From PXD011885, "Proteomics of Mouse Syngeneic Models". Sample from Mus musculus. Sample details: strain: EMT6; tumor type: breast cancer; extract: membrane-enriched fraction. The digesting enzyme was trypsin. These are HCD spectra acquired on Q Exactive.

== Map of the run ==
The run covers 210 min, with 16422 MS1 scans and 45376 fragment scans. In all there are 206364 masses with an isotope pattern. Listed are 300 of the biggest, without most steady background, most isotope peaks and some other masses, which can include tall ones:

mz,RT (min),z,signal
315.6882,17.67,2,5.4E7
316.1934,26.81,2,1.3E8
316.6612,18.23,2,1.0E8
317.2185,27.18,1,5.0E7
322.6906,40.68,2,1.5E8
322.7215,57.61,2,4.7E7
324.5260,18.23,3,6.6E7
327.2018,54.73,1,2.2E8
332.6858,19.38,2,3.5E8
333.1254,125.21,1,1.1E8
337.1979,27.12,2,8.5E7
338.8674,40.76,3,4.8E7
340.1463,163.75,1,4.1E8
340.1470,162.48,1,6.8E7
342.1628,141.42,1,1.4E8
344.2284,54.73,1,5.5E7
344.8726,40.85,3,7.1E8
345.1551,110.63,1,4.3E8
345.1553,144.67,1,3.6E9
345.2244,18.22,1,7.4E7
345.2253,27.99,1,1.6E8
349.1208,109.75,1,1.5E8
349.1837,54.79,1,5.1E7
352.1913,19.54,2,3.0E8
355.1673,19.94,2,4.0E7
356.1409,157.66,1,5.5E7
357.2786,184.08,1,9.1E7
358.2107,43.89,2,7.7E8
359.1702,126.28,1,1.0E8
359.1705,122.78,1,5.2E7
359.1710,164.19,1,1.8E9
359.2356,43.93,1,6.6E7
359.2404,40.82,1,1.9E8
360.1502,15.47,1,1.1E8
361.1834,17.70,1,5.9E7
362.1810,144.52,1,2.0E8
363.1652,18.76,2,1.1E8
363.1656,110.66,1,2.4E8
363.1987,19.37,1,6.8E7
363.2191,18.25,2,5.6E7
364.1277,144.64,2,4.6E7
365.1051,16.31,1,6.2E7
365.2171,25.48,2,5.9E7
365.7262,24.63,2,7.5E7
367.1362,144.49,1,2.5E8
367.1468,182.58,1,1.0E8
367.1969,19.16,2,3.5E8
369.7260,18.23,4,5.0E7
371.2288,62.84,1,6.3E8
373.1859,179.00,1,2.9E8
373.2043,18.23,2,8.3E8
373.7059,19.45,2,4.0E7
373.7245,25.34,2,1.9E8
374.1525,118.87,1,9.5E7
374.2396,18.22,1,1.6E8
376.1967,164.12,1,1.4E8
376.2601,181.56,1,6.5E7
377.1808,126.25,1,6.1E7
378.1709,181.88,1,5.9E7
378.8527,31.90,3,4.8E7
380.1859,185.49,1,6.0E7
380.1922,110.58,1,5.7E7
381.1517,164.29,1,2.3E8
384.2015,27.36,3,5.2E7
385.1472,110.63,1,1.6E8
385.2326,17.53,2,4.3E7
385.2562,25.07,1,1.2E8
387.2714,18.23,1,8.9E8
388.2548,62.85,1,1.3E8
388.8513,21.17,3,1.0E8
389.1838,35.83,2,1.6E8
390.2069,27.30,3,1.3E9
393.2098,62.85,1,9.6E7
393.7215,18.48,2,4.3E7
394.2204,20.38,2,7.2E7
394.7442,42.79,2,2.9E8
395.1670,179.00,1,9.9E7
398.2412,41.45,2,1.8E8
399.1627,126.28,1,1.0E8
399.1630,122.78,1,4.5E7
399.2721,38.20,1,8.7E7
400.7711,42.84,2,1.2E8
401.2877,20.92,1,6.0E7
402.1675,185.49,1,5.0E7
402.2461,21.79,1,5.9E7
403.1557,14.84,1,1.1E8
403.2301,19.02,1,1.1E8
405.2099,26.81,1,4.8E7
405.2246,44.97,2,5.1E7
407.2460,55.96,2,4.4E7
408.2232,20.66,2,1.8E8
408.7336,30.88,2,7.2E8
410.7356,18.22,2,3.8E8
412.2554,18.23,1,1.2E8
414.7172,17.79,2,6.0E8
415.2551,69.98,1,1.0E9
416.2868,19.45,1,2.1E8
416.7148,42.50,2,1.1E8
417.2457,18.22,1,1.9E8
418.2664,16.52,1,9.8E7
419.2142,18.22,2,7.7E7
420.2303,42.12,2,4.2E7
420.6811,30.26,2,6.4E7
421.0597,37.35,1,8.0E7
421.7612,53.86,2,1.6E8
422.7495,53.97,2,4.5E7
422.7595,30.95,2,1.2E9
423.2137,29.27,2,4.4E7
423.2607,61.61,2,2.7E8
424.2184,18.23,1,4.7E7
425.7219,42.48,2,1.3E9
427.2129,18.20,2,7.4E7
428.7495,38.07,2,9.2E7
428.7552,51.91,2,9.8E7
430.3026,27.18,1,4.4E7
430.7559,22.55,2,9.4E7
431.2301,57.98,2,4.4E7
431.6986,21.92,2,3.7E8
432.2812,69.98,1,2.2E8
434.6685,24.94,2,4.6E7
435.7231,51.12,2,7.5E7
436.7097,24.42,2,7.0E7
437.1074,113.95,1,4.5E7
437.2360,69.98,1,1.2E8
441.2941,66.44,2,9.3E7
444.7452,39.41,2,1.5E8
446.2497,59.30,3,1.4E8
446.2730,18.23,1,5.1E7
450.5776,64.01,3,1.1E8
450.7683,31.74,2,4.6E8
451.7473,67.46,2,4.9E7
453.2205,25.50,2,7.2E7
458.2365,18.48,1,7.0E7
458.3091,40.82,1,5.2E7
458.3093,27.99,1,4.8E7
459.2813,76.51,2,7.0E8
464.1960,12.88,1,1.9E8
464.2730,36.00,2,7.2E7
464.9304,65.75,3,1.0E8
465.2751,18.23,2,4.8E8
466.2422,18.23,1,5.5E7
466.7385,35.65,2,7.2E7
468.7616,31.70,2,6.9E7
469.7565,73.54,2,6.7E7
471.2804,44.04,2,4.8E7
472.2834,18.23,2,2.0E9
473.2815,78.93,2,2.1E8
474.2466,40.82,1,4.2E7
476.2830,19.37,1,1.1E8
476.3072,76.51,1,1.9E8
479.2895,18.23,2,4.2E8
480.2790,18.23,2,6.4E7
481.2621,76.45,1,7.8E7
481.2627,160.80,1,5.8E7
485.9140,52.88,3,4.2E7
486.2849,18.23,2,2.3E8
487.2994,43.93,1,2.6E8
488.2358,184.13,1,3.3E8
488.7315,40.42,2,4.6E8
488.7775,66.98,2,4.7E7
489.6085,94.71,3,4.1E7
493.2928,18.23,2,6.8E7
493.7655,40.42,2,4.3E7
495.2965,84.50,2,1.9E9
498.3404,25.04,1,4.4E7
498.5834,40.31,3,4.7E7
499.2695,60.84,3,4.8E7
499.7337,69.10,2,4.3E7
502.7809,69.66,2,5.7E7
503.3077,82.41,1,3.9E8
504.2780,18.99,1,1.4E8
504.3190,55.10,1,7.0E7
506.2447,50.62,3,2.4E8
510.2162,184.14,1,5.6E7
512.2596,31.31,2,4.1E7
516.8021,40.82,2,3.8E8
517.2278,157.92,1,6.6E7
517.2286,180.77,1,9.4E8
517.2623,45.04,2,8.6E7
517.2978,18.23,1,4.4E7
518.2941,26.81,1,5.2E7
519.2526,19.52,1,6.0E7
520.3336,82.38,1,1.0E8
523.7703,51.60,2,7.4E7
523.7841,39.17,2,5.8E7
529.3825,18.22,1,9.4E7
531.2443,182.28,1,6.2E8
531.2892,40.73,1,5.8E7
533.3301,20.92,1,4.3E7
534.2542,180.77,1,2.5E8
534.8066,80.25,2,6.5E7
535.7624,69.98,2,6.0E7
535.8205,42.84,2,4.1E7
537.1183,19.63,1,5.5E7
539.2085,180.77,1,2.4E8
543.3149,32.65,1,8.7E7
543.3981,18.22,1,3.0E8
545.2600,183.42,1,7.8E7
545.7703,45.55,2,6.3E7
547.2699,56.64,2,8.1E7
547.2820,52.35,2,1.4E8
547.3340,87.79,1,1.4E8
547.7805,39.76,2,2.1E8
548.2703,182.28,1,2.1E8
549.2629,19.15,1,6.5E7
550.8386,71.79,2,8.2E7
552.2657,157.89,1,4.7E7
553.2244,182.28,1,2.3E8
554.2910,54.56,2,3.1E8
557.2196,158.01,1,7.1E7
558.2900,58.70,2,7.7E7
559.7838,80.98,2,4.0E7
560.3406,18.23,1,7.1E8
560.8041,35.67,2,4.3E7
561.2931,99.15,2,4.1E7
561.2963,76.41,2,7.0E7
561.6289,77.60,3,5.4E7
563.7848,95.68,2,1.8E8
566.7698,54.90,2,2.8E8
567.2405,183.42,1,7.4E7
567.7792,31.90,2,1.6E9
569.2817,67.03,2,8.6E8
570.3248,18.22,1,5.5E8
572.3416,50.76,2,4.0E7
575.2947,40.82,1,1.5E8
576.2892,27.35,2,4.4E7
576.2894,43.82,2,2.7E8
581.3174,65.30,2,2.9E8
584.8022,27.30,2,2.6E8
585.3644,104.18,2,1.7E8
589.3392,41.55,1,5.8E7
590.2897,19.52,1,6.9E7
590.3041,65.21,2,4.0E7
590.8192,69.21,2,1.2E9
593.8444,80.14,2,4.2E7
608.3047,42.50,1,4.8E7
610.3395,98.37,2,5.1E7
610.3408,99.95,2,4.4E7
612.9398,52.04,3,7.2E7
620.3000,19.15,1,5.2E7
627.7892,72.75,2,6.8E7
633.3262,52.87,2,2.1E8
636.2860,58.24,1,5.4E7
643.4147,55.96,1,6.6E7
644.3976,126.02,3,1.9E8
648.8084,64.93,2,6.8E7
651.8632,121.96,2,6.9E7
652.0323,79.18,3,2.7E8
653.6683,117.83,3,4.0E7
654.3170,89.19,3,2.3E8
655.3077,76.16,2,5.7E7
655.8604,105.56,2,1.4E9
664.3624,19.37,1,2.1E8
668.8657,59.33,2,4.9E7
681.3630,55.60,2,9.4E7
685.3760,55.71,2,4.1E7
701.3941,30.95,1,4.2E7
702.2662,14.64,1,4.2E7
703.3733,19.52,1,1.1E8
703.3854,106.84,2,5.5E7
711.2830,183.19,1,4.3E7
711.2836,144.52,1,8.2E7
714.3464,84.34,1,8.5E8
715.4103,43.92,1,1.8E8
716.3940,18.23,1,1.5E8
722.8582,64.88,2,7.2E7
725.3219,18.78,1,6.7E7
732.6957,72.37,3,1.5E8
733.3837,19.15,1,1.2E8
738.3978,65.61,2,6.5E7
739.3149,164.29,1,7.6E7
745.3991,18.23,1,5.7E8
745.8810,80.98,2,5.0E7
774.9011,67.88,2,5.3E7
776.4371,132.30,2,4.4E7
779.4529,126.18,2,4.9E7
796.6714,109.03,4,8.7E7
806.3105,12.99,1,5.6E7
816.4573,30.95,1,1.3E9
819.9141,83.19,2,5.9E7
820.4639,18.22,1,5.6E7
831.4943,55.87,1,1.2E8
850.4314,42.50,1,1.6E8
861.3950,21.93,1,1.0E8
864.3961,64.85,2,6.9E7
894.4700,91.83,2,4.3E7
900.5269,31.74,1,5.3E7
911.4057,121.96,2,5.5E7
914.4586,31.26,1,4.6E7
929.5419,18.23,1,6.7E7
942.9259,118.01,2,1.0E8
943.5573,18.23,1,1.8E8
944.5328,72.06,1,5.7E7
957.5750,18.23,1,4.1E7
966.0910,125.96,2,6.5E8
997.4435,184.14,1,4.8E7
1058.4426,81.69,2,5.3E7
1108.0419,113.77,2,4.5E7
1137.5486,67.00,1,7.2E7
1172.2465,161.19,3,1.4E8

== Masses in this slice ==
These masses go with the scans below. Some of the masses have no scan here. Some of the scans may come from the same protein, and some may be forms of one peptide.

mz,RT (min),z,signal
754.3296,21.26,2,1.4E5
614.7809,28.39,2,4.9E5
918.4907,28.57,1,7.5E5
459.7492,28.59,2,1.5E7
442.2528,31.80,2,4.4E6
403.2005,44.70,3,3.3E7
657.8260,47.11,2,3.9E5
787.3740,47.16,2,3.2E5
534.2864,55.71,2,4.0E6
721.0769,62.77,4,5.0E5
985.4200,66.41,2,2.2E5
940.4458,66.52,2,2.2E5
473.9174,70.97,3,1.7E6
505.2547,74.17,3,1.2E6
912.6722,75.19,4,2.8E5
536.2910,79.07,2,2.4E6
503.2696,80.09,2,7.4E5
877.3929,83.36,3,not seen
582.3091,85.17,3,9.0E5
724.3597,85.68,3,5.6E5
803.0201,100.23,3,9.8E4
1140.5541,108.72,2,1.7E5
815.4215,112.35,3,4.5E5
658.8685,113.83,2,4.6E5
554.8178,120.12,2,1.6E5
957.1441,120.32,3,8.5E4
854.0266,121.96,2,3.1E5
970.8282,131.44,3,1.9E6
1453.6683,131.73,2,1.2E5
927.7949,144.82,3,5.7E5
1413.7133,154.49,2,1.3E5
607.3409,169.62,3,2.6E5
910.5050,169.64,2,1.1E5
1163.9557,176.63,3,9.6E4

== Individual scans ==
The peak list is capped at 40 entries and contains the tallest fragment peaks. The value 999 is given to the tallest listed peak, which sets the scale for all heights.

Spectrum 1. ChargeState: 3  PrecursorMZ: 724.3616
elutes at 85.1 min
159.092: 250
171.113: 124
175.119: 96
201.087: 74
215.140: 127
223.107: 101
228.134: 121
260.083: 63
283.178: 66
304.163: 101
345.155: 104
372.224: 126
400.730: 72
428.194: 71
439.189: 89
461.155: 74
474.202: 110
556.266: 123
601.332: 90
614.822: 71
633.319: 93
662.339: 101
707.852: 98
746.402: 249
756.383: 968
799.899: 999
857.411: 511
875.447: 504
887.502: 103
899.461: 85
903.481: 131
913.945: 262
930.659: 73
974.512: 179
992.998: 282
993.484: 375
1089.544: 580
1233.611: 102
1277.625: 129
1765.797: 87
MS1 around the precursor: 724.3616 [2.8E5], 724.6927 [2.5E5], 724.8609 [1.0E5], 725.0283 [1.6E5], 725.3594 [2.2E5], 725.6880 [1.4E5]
Identified fragments: 175.119: y1, 400.730: y6^2, 614.822: y10^2, 707.852: y12^2, 756.383: y13^2, 799.899: y14^2, 857.411: y15^2, 913.945: y16^2, 992.998: y18^2, 345.155: b3, 171.113: AV internal, 201.087: EA internal, 215.140: TL internal, 159.092: Imm-W
Potential peptides:
- WGTLDSPGEAVEEPRPQFR (0.90)
Source protein: Anoctamin-8 (Ano8, Q6PB70)

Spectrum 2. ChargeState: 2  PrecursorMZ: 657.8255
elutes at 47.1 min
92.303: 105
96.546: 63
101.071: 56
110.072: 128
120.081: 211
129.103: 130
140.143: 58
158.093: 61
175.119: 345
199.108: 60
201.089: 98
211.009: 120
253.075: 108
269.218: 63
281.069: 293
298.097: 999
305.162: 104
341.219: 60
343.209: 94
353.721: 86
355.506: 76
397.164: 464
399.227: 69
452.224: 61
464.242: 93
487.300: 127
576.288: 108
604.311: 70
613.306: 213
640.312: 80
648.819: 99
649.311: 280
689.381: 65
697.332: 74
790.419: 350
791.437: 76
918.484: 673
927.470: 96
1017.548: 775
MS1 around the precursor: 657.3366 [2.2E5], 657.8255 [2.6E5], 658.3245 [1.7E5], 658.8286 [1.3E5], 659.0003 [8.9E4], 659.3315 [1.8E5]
Identified fragments: 175.119: y1, 576.288: y4, 689.381: y5, 790.419: y6, 918.484: y7, 1017.548: y8, 298.097: b2, 397.164: b3, 158.093: y1-NH3, 648.819: precursor-H2O^2, 649.311: precursor-NH3^2, 101.071: Imm-Q, 110.072: Imm-H
Potential peptides:
- C[Carbamidomethyl]HVQTIQLC[Carbamidomethyl]R (0.99)
Source protein: Pescadillo homolog (Pes1, Q9EQ61)

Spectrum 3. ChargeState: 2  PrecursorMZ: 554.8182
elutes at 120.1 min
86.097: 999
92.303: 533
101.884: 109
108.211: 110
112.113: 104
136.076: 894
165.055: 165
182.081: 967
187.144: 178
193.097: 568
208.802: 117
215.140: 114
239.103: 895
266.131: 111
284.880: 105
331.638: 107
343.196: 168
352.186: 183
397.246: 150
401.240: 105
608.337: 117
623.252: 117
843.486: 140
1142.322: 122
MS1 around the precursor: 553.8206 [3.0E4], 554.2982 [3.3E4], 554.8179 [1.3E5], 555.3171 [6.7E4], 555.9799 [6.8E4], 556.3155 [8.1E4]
Identified fragments: 182.081: y1, 239.103: y2, 352.186: y3, 215.140: b2, 343.196: b3, 187.144: a2, 86.097: Imm-L/I, 136.076: Imm-Y
Potential peptides:
- TLQTISLLGY (0.99)
Source protein: SWI/SNF-related matrix-associated actin-dependent regulator of chromatin subfamily A member 5 (Smarca5, Q91ZW3)

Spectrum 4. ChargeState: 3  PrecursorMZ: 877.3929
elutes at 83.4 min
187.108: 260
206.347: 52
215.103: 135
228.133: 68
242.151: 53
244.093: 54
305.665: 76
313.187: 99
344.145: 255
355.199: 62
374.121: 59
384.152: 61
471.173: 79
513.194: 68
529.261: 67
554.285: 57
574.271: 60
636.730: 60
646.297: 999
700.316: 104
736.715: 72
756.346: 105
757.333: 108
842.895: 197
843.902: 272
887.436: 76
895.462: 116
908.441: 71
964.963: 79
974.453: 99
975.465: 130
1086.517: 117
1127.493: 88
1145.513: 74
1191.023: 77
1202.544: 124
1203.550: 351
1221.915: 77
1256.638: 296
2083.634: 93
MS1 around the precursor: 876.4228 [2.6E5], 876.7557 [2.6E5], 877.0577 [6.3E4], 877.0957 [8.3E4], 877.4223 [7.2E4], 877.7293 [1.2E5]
Identified fragments: 646.297: y5, 887.436: y7, 1145.513: y9, 313.187: b3, 529.261: b5, 1127.493: b10, 757.333: y6-NH3, 374.121: DEE internal, 471.173: EPDE internal
Potential peptides:
- QAISEPDEEQLEDEELQPC[Carbamidomethyl]QNK via the M+1 peak (0.90)
Source protein: Inner centromere protein (Incenp, Q9WU62)

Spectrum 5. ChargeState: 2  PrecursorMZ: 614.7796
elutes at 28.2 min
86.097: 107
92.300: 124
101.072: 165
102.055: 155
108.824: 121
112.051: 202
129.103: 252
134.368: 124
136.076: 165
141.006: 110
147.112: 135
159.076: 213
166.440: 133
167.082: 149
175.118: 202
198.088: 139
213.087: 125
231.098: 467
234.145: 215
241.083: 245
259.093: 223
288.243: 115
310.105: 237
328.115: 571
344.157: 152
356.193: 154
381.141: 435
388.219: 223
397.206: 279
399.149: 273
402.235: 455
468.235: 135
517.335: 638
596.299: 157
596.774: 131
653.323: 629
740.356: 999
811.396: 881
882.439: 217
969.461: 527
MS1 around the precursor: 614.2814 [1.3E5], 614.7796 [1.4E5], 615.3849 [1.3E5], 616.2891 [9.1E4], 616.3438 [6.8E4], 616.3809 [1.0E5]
Identified fragments: no assignments
Potential peptides: none found

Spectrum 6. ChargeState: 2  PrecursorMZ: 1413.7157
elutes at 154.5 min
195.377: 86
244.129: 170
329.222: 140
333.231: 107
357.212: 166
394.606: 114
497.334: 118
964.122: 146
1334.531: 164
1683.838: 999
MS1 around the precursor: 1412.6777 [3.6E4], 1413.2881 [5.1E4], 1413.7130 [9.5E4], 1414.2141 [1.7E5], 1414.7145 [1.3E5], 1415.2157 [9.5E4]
Identified fragments: 1683.838: y15, 244.129: b3, 357.212: b4
Potential peptides:
- TAAIITADGSEIPASTLMDTLLMTDFK (0.60)
Source protein: Calcium uniporter regulatory subunit MCUb, mitochondrial (Mcub, Q810S1), if the peptide is right

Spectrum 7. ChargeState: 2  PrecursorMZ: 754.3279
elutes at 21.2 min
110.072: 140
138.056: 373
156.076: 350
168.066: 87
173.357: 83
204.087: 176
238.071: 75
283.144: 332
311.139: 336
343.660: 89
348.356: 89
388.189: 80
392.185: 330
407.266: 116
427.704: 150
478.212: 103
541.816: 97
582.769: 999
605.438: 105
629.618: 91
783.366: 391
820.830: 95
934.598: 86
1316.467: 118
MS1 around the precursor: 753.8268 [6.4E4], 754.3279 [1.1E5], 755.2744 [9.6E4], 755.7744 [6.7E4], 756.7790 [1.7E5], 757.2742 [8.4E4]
Identified fragments: 283.144: b3, 110.072: Imm-H
Potential peptides:
- APNEENQDYYHK (0.60)
Source protein: E1A-binding protein p400 (Ep400, Q8CHI8), if the peptide is right

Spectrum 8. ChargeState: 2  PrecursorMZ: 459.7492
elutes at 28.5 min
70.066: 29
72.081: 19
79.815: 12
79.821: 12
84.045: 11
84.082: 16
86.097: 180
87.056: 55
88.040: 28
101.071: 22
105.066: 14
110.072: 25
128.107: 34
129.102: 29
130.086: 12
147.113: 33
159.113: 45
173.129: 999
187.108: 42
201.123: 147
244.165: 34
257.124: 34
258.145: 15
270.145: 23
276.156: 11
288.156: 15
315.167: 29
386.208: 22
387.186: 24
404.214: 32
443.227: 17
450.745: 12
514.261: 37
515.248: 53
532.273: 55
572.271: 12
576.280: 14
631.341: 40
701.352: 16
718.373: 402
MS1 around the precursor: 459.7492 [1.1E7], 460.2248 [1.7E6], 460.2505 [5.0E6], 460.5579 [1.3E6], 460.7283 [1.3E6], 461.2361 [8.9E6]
Identified fragments: 147.113: y1, 276.156: y2, 404.214: y3, 532.273: y4, 631.341: y5, 718.373: y6, 201.123: b2, 288.156: b3, 129.102: y1-H2O, 130.086: y1-NH3, 258.145: y2-H2O, 386.208: y3-H2O, 387.186: y3-NH3, 514.261: y4-H2O, 515.248: y4-NH3, 701.352: y6-NH3, 270.145: b3-H2O, 173.129: a2, 450.745: precursor-H2O^2, 159.113: SV-CO internal, 187.108: SV internal, 257.124: QQ internal, 315.167: SVQ internal, 443.227: SVQQ internal, 72.081: Imm-V, 84.045: Imm-E-H2O, 84.082: Imm-K-NH3, 86.097: Imm-L/I, 101.071: Imm-Q
Potential peptides:
- SISVQQEK (0.99)
Source protein: ATP synthase peripheral stalk subunit b, mitochondrial (Atp5pb, Q9CQQ7)

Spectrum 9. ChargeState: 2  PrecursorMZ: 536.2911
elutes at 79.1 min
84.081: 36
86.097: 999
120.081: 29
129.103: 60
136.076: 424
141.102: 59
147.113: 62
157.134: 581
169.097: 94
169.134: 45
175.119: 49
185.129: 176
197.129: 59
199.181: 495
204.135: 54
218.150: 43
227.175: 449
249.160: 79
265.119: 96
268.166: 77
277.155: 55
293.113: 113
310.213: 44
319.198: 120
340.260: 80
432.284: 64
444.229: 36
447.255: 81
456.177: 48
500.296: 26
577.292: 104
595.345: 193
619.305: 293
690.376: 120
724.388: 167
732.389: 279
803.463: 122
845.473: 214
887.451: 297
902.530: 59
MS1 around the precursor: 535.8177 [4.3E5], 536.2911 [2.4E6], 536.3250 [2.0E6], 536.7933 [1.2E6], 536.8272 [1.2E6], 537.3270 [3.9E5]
Identified fragments: 147.113: y1, 218.150: y2, 319.198: y3, 432.284: y4, 595.345: y5, 724.388: y6, 887.451: y7, 444.229: y7^2, 185.129: b2, 129.103: y1-H2O, 157.134: a2, 249.160: LY-CO internal, 265.119: YE-CO internal, 277.155: LY internal, 293.113: YE internal, 456.177: YEY internal, 84.081: Imm-K-NH3, 86.097: Imm-L/I, 136.076: Imm-Y
Potential peptides:
- ALYEYLTAK (0.99)
Source protein: Leucine-rich PPR motif-containing protein, mitochondrial (Lrpprc, Q6PB66)

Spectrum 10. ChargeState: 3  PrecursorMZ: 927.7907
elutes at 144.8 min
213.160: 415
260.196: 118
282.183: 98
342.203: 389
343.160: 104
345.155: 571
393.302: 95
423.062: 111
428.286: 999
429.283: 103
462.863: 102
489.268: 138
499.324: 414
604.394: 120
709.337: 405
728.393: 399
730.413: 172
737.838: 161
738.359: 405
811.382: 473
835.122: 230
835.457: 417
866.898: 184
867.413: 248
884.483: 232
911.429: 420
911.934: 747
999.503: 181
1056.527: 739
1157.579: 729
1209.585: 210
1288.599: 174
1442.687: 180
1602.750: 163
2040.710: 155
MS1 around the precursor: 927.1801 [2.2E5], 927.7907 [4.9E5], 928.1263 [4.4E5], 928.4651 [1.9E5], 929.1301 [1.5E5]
Identified fragments: 260.196: y2, 428.286: y4, 499.324: y5, 728.393: y7, 884.483: y9, 999.503: y10, 1056.527: y11, 1157.579: y12, 213.160: b2, 342.203: b3, 489.268: b4, 730.413: b6, 1442.687: y15-H2O, 282.183: PAL internal
Potential peptides:
- IVEFLQSFDEITAMTGDGVNDAPALK (0.90)
Source protein: Sarcoplasmic/endoplasmic reticulum calcium ATPase 2 (Atp2a2, O55143)

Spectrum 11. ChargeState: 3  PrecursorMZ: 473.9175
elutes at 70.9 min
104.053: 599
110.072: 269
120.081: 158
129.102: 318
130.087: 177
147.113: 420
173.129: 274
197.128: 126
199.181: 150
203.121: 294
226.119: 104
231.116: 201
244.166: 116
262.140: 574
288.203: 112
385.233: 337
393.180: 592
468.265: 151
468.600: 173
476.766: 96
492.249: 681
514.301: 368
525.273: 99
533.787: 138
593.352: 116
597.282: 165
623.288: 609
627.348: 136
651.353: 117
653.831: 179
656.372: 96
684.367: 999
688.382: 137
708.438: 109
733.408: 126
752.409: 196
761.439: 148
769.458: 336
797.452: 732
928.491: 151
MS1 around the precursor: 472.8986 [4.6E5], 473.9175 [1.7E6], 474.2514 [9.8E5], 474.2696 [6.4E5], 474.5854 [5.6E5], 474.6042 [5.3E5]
Identified fragments: 147.113: y1, 262.140: y2, 393.180: y3, 492.249: y4, 623.288: y5, 597.282: y10^2, 653.831: y11^2, 627.348: b5, 684.367: b6, 797.452: b7, 928.491: b8, 129.102: y1-H2O, 130.087: y1-NH3, 199.181: a2, 656.372: a6, 769.458: a7, 203.121: MV-CO internal, 231.116: MV internal, 104.053: Imm-M
Potential peptides:
- LIRDEGLMVMDK (0.99)
Source protein: Aspartyl/asparaginyl beta-hydroxylase (Asph, Q8BSY0)

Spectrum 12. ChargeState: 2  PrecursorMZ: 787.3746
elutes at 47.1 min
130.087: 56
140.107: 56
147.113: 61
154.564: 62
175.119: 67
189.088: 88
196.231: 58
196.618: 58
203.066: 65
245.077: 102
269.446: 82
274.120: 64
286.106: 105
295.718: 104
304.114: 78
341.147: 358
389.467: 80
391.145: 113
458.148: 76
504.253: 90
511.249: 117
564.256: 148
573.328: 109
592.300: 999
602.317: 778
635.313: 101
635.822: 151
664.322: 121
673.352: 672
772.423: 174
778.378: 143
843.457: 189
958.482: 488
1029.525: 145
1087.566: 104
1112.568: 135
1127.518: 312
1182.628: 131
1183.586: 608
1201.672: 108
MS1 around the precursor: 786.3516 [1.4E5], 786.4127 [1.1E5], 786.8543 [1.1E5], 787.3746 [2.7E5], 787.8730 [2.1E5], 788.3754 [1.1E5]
Identified fragments: 147.113: y1, 602.317: y6, 673.352: y7, 772.423: y8, 843.457: y9, 958.482: y10, 1029.525: y11, 1183.586: y13, 592.300: y13^2, 635.822: y14^2, 189.088: b2, 304.114: b3, 391.145: b4, 130.087: y1-NH3, 286.106: b3-H2O, 778.378: precursor-H2O^2, 203.066: DS internal, 341.147: PGAD internal, 511.249: PGADAV internal
Potential peptides:
- STDSPGADAVAPESAAK (0.99)
Source protein: Crystallin beta-gamma domain containing 1 (Crybg1, A0A0G2JG52)

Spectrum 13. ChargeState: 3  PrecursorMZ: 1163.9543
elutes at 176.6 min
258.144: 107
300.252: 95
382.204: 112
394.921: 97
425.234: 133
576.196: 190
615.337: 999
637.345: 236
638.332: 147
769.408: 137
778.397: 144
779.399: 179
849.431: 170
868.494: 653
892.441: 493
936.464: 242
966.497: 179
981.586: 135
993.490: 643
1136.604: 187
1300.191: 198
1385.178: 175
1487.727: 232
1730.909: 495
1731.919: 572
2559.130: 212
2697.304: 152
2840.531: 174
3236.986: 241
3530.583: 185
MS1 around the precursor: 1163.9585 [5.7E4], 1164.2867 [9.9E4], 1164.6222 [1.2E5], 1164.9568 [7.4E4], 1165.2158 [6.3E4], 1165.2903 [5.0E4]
Identified fragments: 615.337: y5, 778.397: y6, 849.431: y7, 936.464: y8, 993.490: y9, 1730.909: y16, 892.441: b8, 258.144: y2-H2O, 1731.919: y16 isotope
Potential peptides:
- YSTEVLQAPPGFLGSLVPVVVETLGSAYPELEK (0.60)
Source protein: Alanine--tRNA ligase, mitochondrial (Aars2, Q14CH7), if the peptide is right

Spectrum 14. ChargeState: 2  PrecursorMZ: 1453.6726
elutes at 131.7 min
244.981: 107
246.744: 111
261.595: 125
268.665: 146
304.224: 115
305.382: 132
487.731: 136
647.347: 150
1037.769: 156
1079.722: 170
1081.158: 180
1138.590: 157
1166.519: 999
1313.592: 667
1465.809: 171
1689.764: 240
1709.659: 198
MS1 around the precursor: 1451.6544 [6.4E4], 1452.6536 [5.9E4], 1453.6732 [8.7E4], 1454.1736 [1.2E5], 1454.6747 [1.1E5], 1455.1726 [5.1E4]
Identified fragments: 647.347: y6, 1166.519: y10, 1313.592: y11, 1689.764: y14
Potential peptides:
- VGVDPDQETYINYVFPC[Carbamidomethyl]FDSAQSVR (0.60)
Source protein: Leucine-rich PPR motif-containing protein, mitochondrial (Lrpprc, Q6PB66), if the peptide is right

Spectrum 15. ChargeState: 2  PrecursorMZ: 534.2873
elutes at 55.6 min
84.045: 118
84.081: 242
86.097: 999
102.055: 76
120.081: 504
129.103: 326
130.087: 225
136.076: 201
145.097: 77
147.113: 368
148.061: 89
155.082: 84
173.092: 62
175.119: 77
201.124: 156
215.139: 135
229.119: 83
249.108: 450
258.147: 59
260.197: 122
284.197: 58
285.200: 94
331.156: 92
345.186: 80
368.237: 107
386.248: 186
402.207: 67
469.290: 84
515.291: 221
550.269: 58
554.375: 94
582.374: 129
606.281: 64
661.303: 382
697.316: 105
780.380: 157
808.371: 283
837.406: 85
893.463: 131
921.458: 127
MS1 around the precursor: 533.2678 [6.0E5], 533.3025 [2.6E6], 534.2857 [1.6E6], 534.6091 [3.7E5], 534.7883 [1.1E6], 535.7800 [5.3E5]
Identified fragments: 147.113: y1, 260.197: y2, 661.303: b5, 331.156: b5^2, 808.371: b6, 921.458: b7, 129.103: y1-H2O, 130.087: y1-NH3, 780.380: a6, 893.463: a7, 84.045: Imm-Q-NH3, 84.081: Imm-K-NH3, 86.097: Imm-L/I, 120.081: Imm-F
Potential peptides:
- RDFNQFIK (0.90)
Source protein: SWI/SNF-related matrix-associated actin-dependent regulator of chromatin subfamily A member 5 (Smarca5, Q91ZW3) (or a close relative)

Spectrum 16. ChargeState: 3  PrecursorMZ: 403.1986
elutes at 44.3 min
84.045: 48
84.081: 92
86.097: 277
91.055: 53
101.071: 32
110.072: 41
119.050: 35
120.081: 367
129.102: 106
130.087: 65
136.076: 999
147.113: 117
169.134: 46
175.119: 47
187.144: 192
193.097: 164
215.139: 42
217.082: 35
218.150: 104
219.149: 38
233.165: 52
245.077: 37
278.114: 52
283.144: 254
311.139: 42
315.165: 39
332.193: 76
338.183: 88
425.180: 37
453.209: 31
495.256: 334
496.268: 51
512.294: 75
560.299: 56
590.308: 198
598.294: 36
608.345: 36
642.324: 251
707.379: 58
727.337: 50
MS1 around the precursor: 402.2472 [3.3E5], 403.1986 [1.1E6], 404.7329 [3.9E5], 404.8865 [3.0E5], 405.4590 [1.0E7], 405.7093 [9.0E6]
Identified fragments: 147.113: y1, 218.150: y2, 598.294: y5, 727.337: y6, 129.102: y1-H2O, 130.087: y1-NH3, 193.097: a2, 283.144: YF-CO internal, 311.139: YF internal, 84.045: Imm-E-H2O, 84.081: Imm-K-NH3, 86.097: Imm-L/I, 110.072: Imm-H, 120.081: Imm-F, 136.076: Imm-Y
Potential peptides:
- GYFLEHNEAK (0.90)
Source protein: Transmembrane anterior posterior transformation protein 1 (Tapt1, Q4VBD2)

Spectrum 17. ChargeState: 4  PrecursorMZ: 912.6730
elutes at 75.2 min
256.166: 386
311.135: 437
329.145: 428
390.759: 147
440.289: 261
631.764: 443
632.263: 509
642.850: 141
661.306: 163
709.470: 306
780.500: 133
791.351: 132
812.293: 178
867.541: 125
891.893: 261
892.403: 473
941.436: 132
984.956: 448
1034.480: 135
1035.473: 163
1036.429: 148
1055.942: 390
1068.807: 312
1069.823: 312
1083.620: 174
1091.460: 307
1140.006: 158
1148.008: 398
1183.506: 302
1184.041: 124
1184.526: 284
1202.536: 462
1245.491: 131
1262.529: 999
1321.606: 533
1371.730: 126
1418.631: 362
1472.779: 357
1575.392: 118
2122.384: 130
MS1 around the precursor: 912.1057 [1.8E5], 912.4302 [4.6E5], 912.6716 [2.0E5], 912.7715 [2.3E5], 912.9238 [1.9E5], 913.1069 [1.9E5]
Identified fragments: 1321.606: y12, 661.306: y12^2, 891.893: y16^2, 941.436: y17^2, 984.956: y18^2, 1034.480: y19^2, 1068.807: y29^3, 329.145: b3, 1140.006: y21-NH3^2, 311.135: b3-H2O, 1202.536: b22-H2O^2, 892.403: y16^2 isotope
Potential peptides:
- EAQLPSC[Carbamidomethyl]HSNEPEVVSVTTC[Carbamidomethyl]VPQHEDAPDTSPK via the M+2 peak (0.55)
Source protein: Crystallin beta-gamma domain containing 1 (Crybg1, A0A0G2JG52), if the peptide is right

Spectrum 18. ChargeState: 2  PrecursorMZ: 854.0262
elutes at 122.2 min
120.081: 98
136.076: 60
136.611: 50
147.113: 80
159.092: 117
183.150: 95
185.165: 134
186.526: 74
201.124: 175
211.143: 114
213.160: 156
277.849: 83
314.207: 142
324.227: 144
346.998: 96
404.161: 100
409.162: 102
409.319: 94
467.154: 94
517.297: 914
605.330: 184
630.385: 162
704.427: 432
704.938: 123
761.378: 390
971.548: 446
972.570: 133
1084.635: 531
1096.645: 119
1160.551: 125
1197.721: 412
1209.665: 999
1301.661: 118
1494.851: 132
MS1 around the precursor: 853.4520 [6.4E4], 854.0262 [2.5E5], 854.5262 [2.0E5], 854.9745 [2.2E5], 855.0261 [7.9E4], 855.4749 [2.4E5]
Identified fragments: 147.113: y1, 517.297: y5, 630.385: y6, 971.548: y9, 1084.635: y10, 1197.721: y11, 704.427: y13^2, 213.160: b2, 201.124: y2-NH3, 185.165: a2, 183.150: PI-CO internal, 211.143: PI internal, 324.227: PIL internal
Potential peptides:
- VLSPILLNNILPTTAK (0.99)
Source protein: Inner centromere protein (Incenp, Q9WU62)

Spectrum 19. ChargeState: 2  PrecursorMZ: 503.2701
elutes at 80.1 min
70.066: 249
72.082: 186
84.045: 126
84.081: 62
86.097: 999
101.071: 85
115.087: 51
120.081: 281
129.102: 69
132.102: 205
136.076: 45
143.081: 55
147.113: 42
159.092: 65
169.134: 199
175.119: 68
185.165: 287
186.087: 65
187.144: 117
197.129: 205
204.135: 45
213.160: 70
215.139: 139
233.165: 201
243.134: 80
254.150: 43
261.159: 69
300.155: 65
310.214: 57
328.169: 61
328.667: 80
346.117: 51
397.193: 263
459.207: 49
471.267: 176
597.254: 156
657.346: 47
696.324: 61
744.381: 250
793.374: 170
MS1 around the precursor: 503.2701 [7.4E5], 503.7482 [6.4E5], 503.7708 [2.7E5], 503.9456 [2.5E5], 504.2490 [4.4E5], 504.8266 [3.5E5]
Identified fragments: 147.113: y1, 204.135: y2, 597.254: y5, 696.324: y6, 793.374: y7, 397.193: y7^2, 213.160: b2, 310.214: b3, 129.102: y1-H2O, 185.165: a2, 169.134: PV-CO internal, 197.129: PV internal, 328.169: PVM internal, 459.207: PVMM internal, 70.066: Imm-P, 72.082: Imm-V, 84.081: Imm-K-NH3, 86.097: Imm-L/I
Potential peptides:
- VIPVMMMGK (0.99)
Source protein: Adenosine 3'-phospho 5'-phosphosulfate transporter 1 (Slc35b2, Q91ZN5)

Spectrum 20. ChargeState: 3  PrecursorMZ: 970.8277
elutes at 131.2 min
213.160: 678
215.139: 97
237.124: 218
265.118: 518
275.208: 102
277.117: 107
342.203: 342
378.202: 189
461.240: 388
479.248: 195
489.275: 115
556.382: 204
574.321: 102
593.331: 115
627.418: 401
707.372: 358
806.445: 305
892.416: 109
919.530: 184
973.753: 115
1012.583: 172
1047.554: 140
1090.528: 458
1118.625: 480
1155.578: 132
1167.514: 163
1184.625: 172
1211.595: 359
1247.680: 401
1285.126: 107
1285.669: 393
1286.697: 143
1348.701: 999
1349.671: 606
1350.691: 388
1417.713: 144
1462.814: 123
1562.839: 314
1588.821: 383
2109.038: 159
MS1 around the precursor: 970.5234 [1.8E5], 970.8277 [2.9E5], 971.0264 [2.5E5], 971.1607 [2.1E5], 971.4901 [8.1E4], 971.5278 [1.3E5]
Identified fragments: 275.208: y2, 556.382: y5, 627.418: y6, 1012.583: y10, 1184.625: y12, 1285.669: y13, 1588.821: y16, 1090.528: y21^2, 213.160: b2, 342.203: b3, 489.275: b4
Potential peptides:
- IVEFLQSFDEITAMTGDGVNDAPALKK via the M+1 peak (0.50)
- IVEFLQ[Deamidated]SFDEITAMTGDGVNDAPALKK (0.35)
Source protein: Sarcoplasmic/endoplasmic reticulum calcium ATPase 2 (Atp2a2, O55143)

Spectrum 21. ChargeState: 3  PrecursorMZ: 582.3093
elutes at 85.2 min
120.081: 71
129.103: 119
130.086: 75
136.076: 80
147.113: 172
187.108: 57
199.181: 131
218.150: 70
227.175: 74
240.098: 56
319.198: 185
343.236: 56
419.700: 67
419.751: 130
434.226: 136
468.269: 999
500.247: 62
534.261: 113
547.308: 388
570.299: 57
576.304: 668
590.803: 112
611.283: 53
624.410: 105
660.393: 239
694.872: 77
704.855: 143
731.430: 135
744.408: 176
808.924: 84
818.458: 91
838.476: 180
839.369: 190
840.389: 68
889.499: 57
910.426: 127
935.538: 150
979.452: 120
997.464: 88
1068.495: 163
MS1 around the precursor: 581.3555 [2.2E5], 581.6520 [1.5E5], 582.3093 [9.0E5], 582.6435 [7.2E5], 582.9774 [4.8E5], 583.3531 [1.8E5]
Identified fragments: 147.113: y1, 218.150: y2, 319.198: y3, 434.226: y4, 547.308: y5, 660.393: y6, 731.430: y7, 818.458: y8, 889.499: y9, 694.872: y13^2, 744.408: y14^2, 808.924: y15^2, 129.103: y1-H2O, 130.086: y1-NH3, 240.098: b2-H2O, 611.283: b5-NH3, 910.426: b8-NH3, 997.464: b9-NH3, 1068.495: b10-NH3, 534.261: b10-H2O^2, 590.803: b11-H2O^2, 704.855: b13-H2O^2, 576.304: precursor-H2O^3, 199.181: IL-CO internal, 227.175: IL internal, 500.247: EVDR internal
Potential peptides:
- QEVDRLDASAILDTAK (0.99)
Source protein: Leucine-rich PPR motif-containing protein, mitochondrial (Lrpprc, Q6PB66)

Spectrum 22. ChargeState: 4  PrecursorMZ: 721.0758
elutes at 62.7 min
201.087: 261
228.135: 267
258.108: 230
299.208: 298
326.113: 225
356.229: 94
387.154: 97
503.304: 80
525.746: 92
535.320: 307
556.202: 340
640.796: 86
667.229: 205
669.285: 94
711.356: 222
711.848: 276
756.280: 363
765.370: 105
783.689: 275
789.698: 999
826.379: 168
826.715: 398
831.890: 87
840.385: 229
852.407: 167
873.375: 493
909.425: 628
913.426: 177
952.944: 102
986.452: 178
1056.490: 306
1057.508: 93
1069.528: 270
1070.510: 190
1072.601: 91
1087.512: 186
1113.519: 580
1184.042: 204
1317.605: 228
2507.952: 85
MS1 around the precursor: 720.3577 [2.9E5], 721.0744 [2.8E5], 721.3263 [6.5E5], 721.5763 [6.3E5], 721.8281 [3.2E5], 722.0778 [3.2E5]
Identified fragments: 873.375: y7, 986.452: y8, 1087.512: y9, 1317.605: y11, 840.385: y14^2, 952.944: y17^2, 1184.042: y23^2, 789.698: y23^3, 258.108: b3, 387.154: b4, 669.285: b7
Potential peptides:
- GEAEQPGGGGHGPAPQHTETLGFYESDR (0.90)
Source protein: Transmembrane anterior posterior transformation protein 1 (Tapt1, Q4VBD2)

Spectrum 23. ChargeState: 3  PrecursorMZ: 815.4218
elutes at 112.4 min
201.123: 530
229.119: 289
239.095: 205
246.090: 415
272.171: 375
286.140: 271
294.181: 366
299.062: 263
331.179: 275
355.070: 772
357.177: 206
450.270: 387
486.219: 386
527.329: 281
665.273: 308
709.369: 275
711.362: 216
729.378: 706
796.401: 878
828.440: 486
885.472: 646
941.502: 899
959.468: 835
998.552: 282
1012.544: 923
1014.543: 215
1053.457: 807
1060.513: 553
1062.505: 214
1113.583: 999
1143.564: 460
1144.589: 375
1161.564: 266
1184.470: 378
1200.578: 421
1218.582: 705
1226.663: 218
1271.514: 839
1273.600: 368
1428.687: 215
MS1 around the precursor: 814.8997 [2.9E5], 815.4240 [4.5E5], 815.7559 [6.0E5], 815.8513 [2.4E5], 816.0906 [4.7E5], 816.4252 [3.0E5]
Identified fragments: 294.181: y2, 450.270: y4, 709.369: y6, 796.401: y7, 959.468: y8, 1060.513: y9, 1161.564: y10, 1218.582: y11, 729.378: b7, 828.440: b8, 885.472: b9, 998.552: b10, 1113.583: b11, 1226.663: b12, 1200.578: y11-H2O, 1428.687: y13-H2O, 711.362: b7-H2O, 201.123: TV internal, 229.119: ID internal, 286.140: GID internal
Potential peptides:
- KEDVGTVVGIDLGTTYSC[Carbamidomethyl]VGVFK (0.99)
Source protein: Endoplasmic reticulum chaperone BiP (Hspa5, P20029)

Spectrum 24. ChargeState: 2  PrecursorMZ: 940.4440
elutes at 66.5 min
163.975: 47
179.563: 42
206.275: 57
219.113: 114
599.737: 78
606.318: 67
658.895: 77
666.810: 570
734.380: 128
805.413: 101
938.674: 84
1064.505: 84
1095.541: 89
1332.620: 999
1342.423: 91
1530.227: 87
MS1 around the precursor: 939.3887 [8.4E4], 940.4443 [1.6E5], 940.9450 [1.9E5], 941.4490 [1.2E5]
Identified fragments: 805.413: y9, 1332.620: b11, 666.810: b11^2
Potential peptides:
- NKRDQC[Carbamidomethyl]C[Carbamidomethyl]IISGESGAGK (0.60)
Source protein: Unconventional myosin-VIIb (Myo7b, Q99MZ6), if the peptide is right

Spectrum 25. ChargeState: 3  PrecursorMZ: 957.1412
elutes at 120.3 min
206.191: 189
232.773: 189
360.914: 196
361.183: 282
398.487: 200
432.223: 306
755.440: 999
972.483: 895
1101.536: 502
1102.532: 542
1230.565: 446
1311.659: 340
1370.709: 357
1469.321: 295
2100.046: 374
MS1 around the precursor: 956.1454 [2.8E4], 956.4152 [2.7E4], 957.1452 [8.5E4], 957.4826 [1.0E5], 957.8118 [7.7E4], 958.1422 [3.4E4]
Identified fragments: 361.183: y3, 432.223: y4, 755.440: y7, 972.483: y9, 1101.536: y10, 1311.659: y12, 1230.565: b13, 1102.532: y10 isotope
Potential peptides:
- GPVPSTSGLSSEMLASGPIEGC[Carbamidomethyl]PLLAGER (0.90)
Source protein: Ubiquitin carboxyl-terminal hydrolase 19 (Usp19, Q3UJD6)

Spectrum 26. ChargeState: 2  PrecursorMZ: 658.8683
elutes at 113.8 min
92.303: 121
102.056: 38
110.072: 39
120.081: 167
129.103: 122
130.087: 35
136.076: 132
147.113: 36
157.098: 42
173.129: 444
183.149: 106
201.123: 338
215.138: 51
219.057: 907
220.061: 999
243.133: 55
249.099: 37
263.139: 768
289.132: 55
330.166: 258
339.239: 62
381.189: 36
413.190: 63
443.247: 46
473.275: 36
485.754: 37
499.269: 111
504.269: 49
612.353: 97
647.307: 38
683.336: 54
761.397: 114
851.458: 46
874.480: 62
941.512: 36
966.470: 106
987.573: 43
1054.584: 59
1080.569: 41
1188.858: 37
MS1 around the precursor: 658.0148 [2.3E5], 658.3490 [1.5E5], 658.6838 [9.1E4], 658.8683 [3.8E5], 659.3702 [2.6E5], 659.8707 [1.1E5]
Identified fragments: 263.139: y2, 473.275: y4, 761.397: y6, 874.480: y7, 987.573: y8, 201.123: b2, 330.166: b3, 443.247: b4, 941.512: b8, 1054.584: b9, 173.129: a2, 215.138: LE-CO internal, 243.133: LE internal, 289.132: C[Carbamidomethyl]K internal, 339.239: KPI internal, 499.269: LC[Carbamidomethyl]KP internal, 102.056: Imm-E, 120.081: Imm-F
Potential peptides:
- SLEILC[Carbamidomethyl]KPIPF (0.99)
Source protein: Large ribosomal subunit protein uL15m (Mrpl15, Q9CPR5)

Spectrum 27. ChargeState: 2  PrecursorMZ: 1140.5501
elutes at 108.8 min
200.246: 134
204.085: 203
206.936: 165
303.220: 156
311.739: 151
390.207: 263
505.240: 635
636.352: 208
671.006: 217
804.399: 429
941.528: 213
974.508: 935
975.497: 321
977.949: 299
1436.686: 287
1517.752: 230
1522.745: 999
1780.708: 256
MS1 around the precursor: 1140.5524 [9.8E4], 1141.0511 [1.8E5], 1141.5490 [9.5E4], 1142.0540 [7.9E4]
Identified fragments: 390.207: y4, 505.240: y5, 804.399: y7, 974.508: y9, 1522.745: y14
Potential peptides:
- VASENSGLSTC[Carbamidomethyl]TVGLWIDAGSR (0.60)
Source protein: Mitochondrial-processing peptidase subunit beta (Pmpcb, Q9CXT8), if the peptide is right

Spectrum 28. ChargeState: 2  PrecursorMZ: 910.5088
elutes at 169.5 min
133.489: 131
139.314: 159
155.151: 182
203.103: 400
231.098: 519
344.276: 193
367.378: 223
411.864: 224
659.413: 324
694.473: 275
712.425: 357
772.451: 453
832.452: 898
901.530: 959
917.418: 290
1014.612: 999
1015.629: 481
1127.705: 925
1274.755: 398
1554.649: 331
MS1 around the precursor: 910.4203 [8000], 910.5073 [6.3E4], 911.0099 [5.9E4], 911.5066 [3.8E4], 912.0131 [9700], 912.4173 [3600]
Identified fragments: 659.413: y6, 901.530: y8, 1014.612: y9, 1127.705: y10, 1274.755: y11, 231.098: b2, 203.103: a2
Potential peptides:
- TELDSFLIEITANILK (0.90)
Source protein: 6-phosphogluconate dehydrogenase, decarboxylating (Pgd, Q9DCD0)

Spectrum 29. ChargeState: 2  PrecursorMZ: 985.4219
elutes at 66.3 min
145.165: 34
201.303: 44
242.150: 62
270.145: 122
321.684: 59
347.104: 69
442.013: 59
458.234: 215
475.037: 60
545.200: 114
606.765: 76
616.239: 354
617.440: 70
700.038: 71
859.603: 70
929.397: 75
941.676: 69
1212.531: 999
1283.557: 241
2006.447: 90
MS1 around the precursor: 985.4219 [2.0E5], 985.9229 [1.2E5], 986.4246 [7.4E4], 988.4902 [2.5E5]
Identified fragments: 458.234: y4, 929.397: y11, 1212.531: y14, 606.765: y14^2, 1283.557: y15, 270.145: b3, 545.200: b5, 616.239: b6, 242.150: a3, 347.104: C[Carbamidomethyl]DA internal
Potential peptides:
- [Acetyl]-AGVC[Carbamidomethyl]DAAAPGEGGGGGADGPER (0.90)
Source protein: Transmembrane anterior posterior transformation protein 1 (Tapt1, Q4VBD2)

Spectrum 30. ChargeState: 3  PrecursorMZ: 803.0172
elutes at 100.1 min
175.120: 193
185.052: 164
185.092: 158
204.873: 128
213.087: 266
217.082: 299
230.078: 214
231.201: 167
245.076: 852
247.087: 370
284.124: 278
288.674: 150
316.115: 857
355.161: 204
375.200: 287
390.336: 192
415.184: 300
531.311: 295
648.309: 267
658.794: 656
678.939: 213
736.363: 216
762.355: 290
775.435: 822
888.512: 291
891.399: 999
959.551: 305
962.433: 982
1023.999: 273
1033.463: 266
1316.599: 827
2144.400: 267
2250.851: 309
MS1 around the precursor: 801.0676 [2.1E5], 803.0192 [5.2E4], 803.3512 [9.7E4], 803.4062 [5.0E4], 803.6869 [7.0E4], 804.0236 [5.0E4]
Identified fragments: 175.120: y1, 375.200: y3, 648.309: y5, 762.355: y6, 891.399: y7, 962.433: y8, 1033.463: y9, 1316.599: y12, 658.794: y12^2, 245.076: b2, 316.115: b3, 415.184: b4, 217.082: a2, 185.092: PD-CO internal, 213.087: PD internal, 284.124: APD internal, 355.161: APDA internal
Potential peptides:
- DEAVFDDEVAPDAAAENC[Carbamidomethyl]LAER (0.99)
Source protein: Crystallin beta-gamma domain containing 1 (Crybg1, A0A0G2JG52)

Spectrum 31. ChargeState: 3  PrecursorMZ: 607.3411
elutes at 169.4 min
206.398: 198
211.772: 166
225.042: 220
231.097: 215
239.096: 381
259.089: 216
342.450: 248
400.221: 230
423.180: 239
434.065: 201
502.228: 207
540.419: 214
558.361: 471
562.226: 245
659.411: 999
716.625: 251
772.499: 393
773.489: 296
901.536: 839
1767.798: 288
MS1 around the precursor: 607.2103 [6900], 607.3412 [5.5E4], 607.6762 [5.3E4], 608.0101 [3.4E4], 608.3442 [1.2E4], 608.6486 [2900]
The same neutral mass as scan 28, at another charge and at about the same time. The peaks in common include that scan's b2, y6 and y8.
Identified fragments: 558.361: y5, 659.411: y6, 772.499: y7, 901.536: y8, 231.097: b2, 400.221: ITAN internal
Potential peptides:
- TELDSFLIEITANILK (0.90)
Source protein: 6-phosphogluconate dehydrogenase, decarboxylating (Pgd, Q9DCD0)

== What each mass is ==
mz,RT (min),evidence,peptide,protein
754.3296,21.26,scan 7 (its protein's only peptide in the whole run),APNEENQDYYHK (uncertain),"Ep400, if the peptide is right (rests on one peptide)"
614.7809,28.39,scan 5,no label,-
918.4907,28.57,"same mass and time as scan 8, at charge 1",SISVQQEK,Atp5pb
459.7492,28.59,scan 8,SISVQQEK,Atp5pb
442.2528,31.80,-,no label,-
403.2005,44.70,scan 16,GYFLEHNEAK,Tapt1
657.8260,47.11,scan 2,C[Carbamidomethyl]HVQTIQLC[Carbamidomethyl]R,Pes1
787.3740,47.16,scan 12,STDSPGADAVAPESAAK,Crybg1
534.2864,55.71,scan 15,RDFNQFIK,Smarca5 (or a close relative)
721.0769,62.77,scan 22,GEAEQPGGGGHGPAPQHTETLGFYESDR,Tapt1
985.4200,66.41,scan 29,[Acetyl]-AGVC[Carbamidomethyl]DAAAPGEGGGGGADGPER,Tapt1
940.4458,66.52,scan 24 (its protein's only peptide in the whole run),NKRDQC[Carbamidomethyl]C[Carbamidomethyl]IISGESGAGK (uncertain),"Myo7b, if the peptide is right (rests on one peptide)"
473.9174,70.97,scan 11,LIRDEGLMVMDK,Asph
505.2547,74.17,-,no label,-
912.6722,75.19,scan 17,EAQLPSC[Carbamidomethyl]HSNEPEVVSVTTC[Carbamidomethyl]VPQHEDAPDTSPK via the M+2 peak (uncertain),"Crybg1, if the peptide is right"
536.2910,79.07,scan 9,ALYEYLTAK,Lrpprc
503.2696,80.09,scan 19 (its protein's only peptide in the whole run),VIPVMMMGK,Slc35b2 (rests on one peptide)
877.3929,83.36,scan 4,QAISEPDEEQLEDEELQPC[Carbamidomethyl]QNK via the M+1 peak,Incenp
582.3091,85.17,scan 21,QEVDRLDASAILDTAK,Lrpprc
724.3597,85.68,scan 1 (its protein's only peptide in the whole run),WGTLDSPGEAVEEPRPQFR,Ano8 (rests on one peptide)
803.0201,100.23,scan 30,DEAVFDDEVAPDAAAENC[Carbamidomethyl]LAER,Crybg1
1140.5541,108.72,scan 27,VASENSGLSTC[Carbamidomethyl]TVGLWIDAGSR (uncertain),"Pmpcb, if the peptide is right"
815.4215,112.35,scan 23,KEDVGTVVGIDLGTTYSC[Carbamidomethyl]VGVFK,Hspa5
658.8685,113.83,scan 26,SLEILC[Carbamidomethyl]KPIPF,Mrpl15
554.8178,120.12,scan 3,TLQTISLLGY,Smarca5
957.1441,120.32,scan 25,GPVPSTSGLSSEMLASGPIEGC[Carbamidomethyl]PLLAGER,Usp19
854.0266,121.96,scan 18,VLSPILLNNILPTTAK,Incenp
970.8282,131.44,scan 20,IVEFLQSFDEITAMTGDGVNDAPALKK via the M+1 peak (uncertain),Atp2a2
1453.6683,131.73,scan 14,VGVDPDQETYINYVFPC[Carbamidomethyl]FDSAQSVR (uncertain),"Lrpprc, if the peptide is right"
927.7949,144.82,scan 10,IVEFLQSFDEITAMTGDGVNDAPALK,Atp2a2
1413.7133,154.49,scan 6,TAAIITADGSEIPASTLMDTLLMTDFK (uncertain),"Mcub, if the peptide is right"
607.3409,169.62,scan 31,TELDSFLIEITANILK,Pgd
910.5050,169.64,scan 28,TELDSFLIEITANILK,Pgd
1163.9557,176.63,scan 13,YSTEVLQAPPGFLGSLVPVVVETLGSAYPELEK (uncertain),"Aars2, if the peptide is right"

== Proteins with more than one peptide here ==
- Scans 3 and 15: 2 peptides of SWI/SNF-related matrix-associated actin-dependent regulator of chromatin subfamily A member 5 (Smarca5, Q91ZW3). These scans cover residues 211-220 and 847-854 of its 1051 residues. 1 of the peptides could also come from a close relative.
- Scans 4 and 18: 2 peptides of Inner centromere protein (Incenp, Q9WU62). These scans cover residues 257-272 and 430-451 of its 880 residues.
- Scans 9 and 21: 2 peptides of Leucine-rich PPR motif-containing protein, mitochondrial (Lrpprc, Q6PB66). These scans cover residues 734-749 and 1337-1345 of its 1392 residues. Scan 14 may belong here too.
- Scans 10 and 20: 2 peptides of Sarcoplasmic/endoplasmic reticulum calcium ATPase 2 (Atp2a2, O55143). These scans cover residues 686-712 of its 1044 residues.
- Scans 12 and 30: 2 peptides of Crystallin beta-gamma domain containing 1 (Crybg1, A0A0G2JG52). These scans cover residues 393-431 of its 2065 residues. Scan 17 may belong here too.
- Scans 16, 22 and 29: 3 peptides of Transmembrane anterior posterior transformation protein 1 (Tapt1, Q4VBD2). These scans cover residues 2-23, 27-54 and 78-87 of its 564 residues.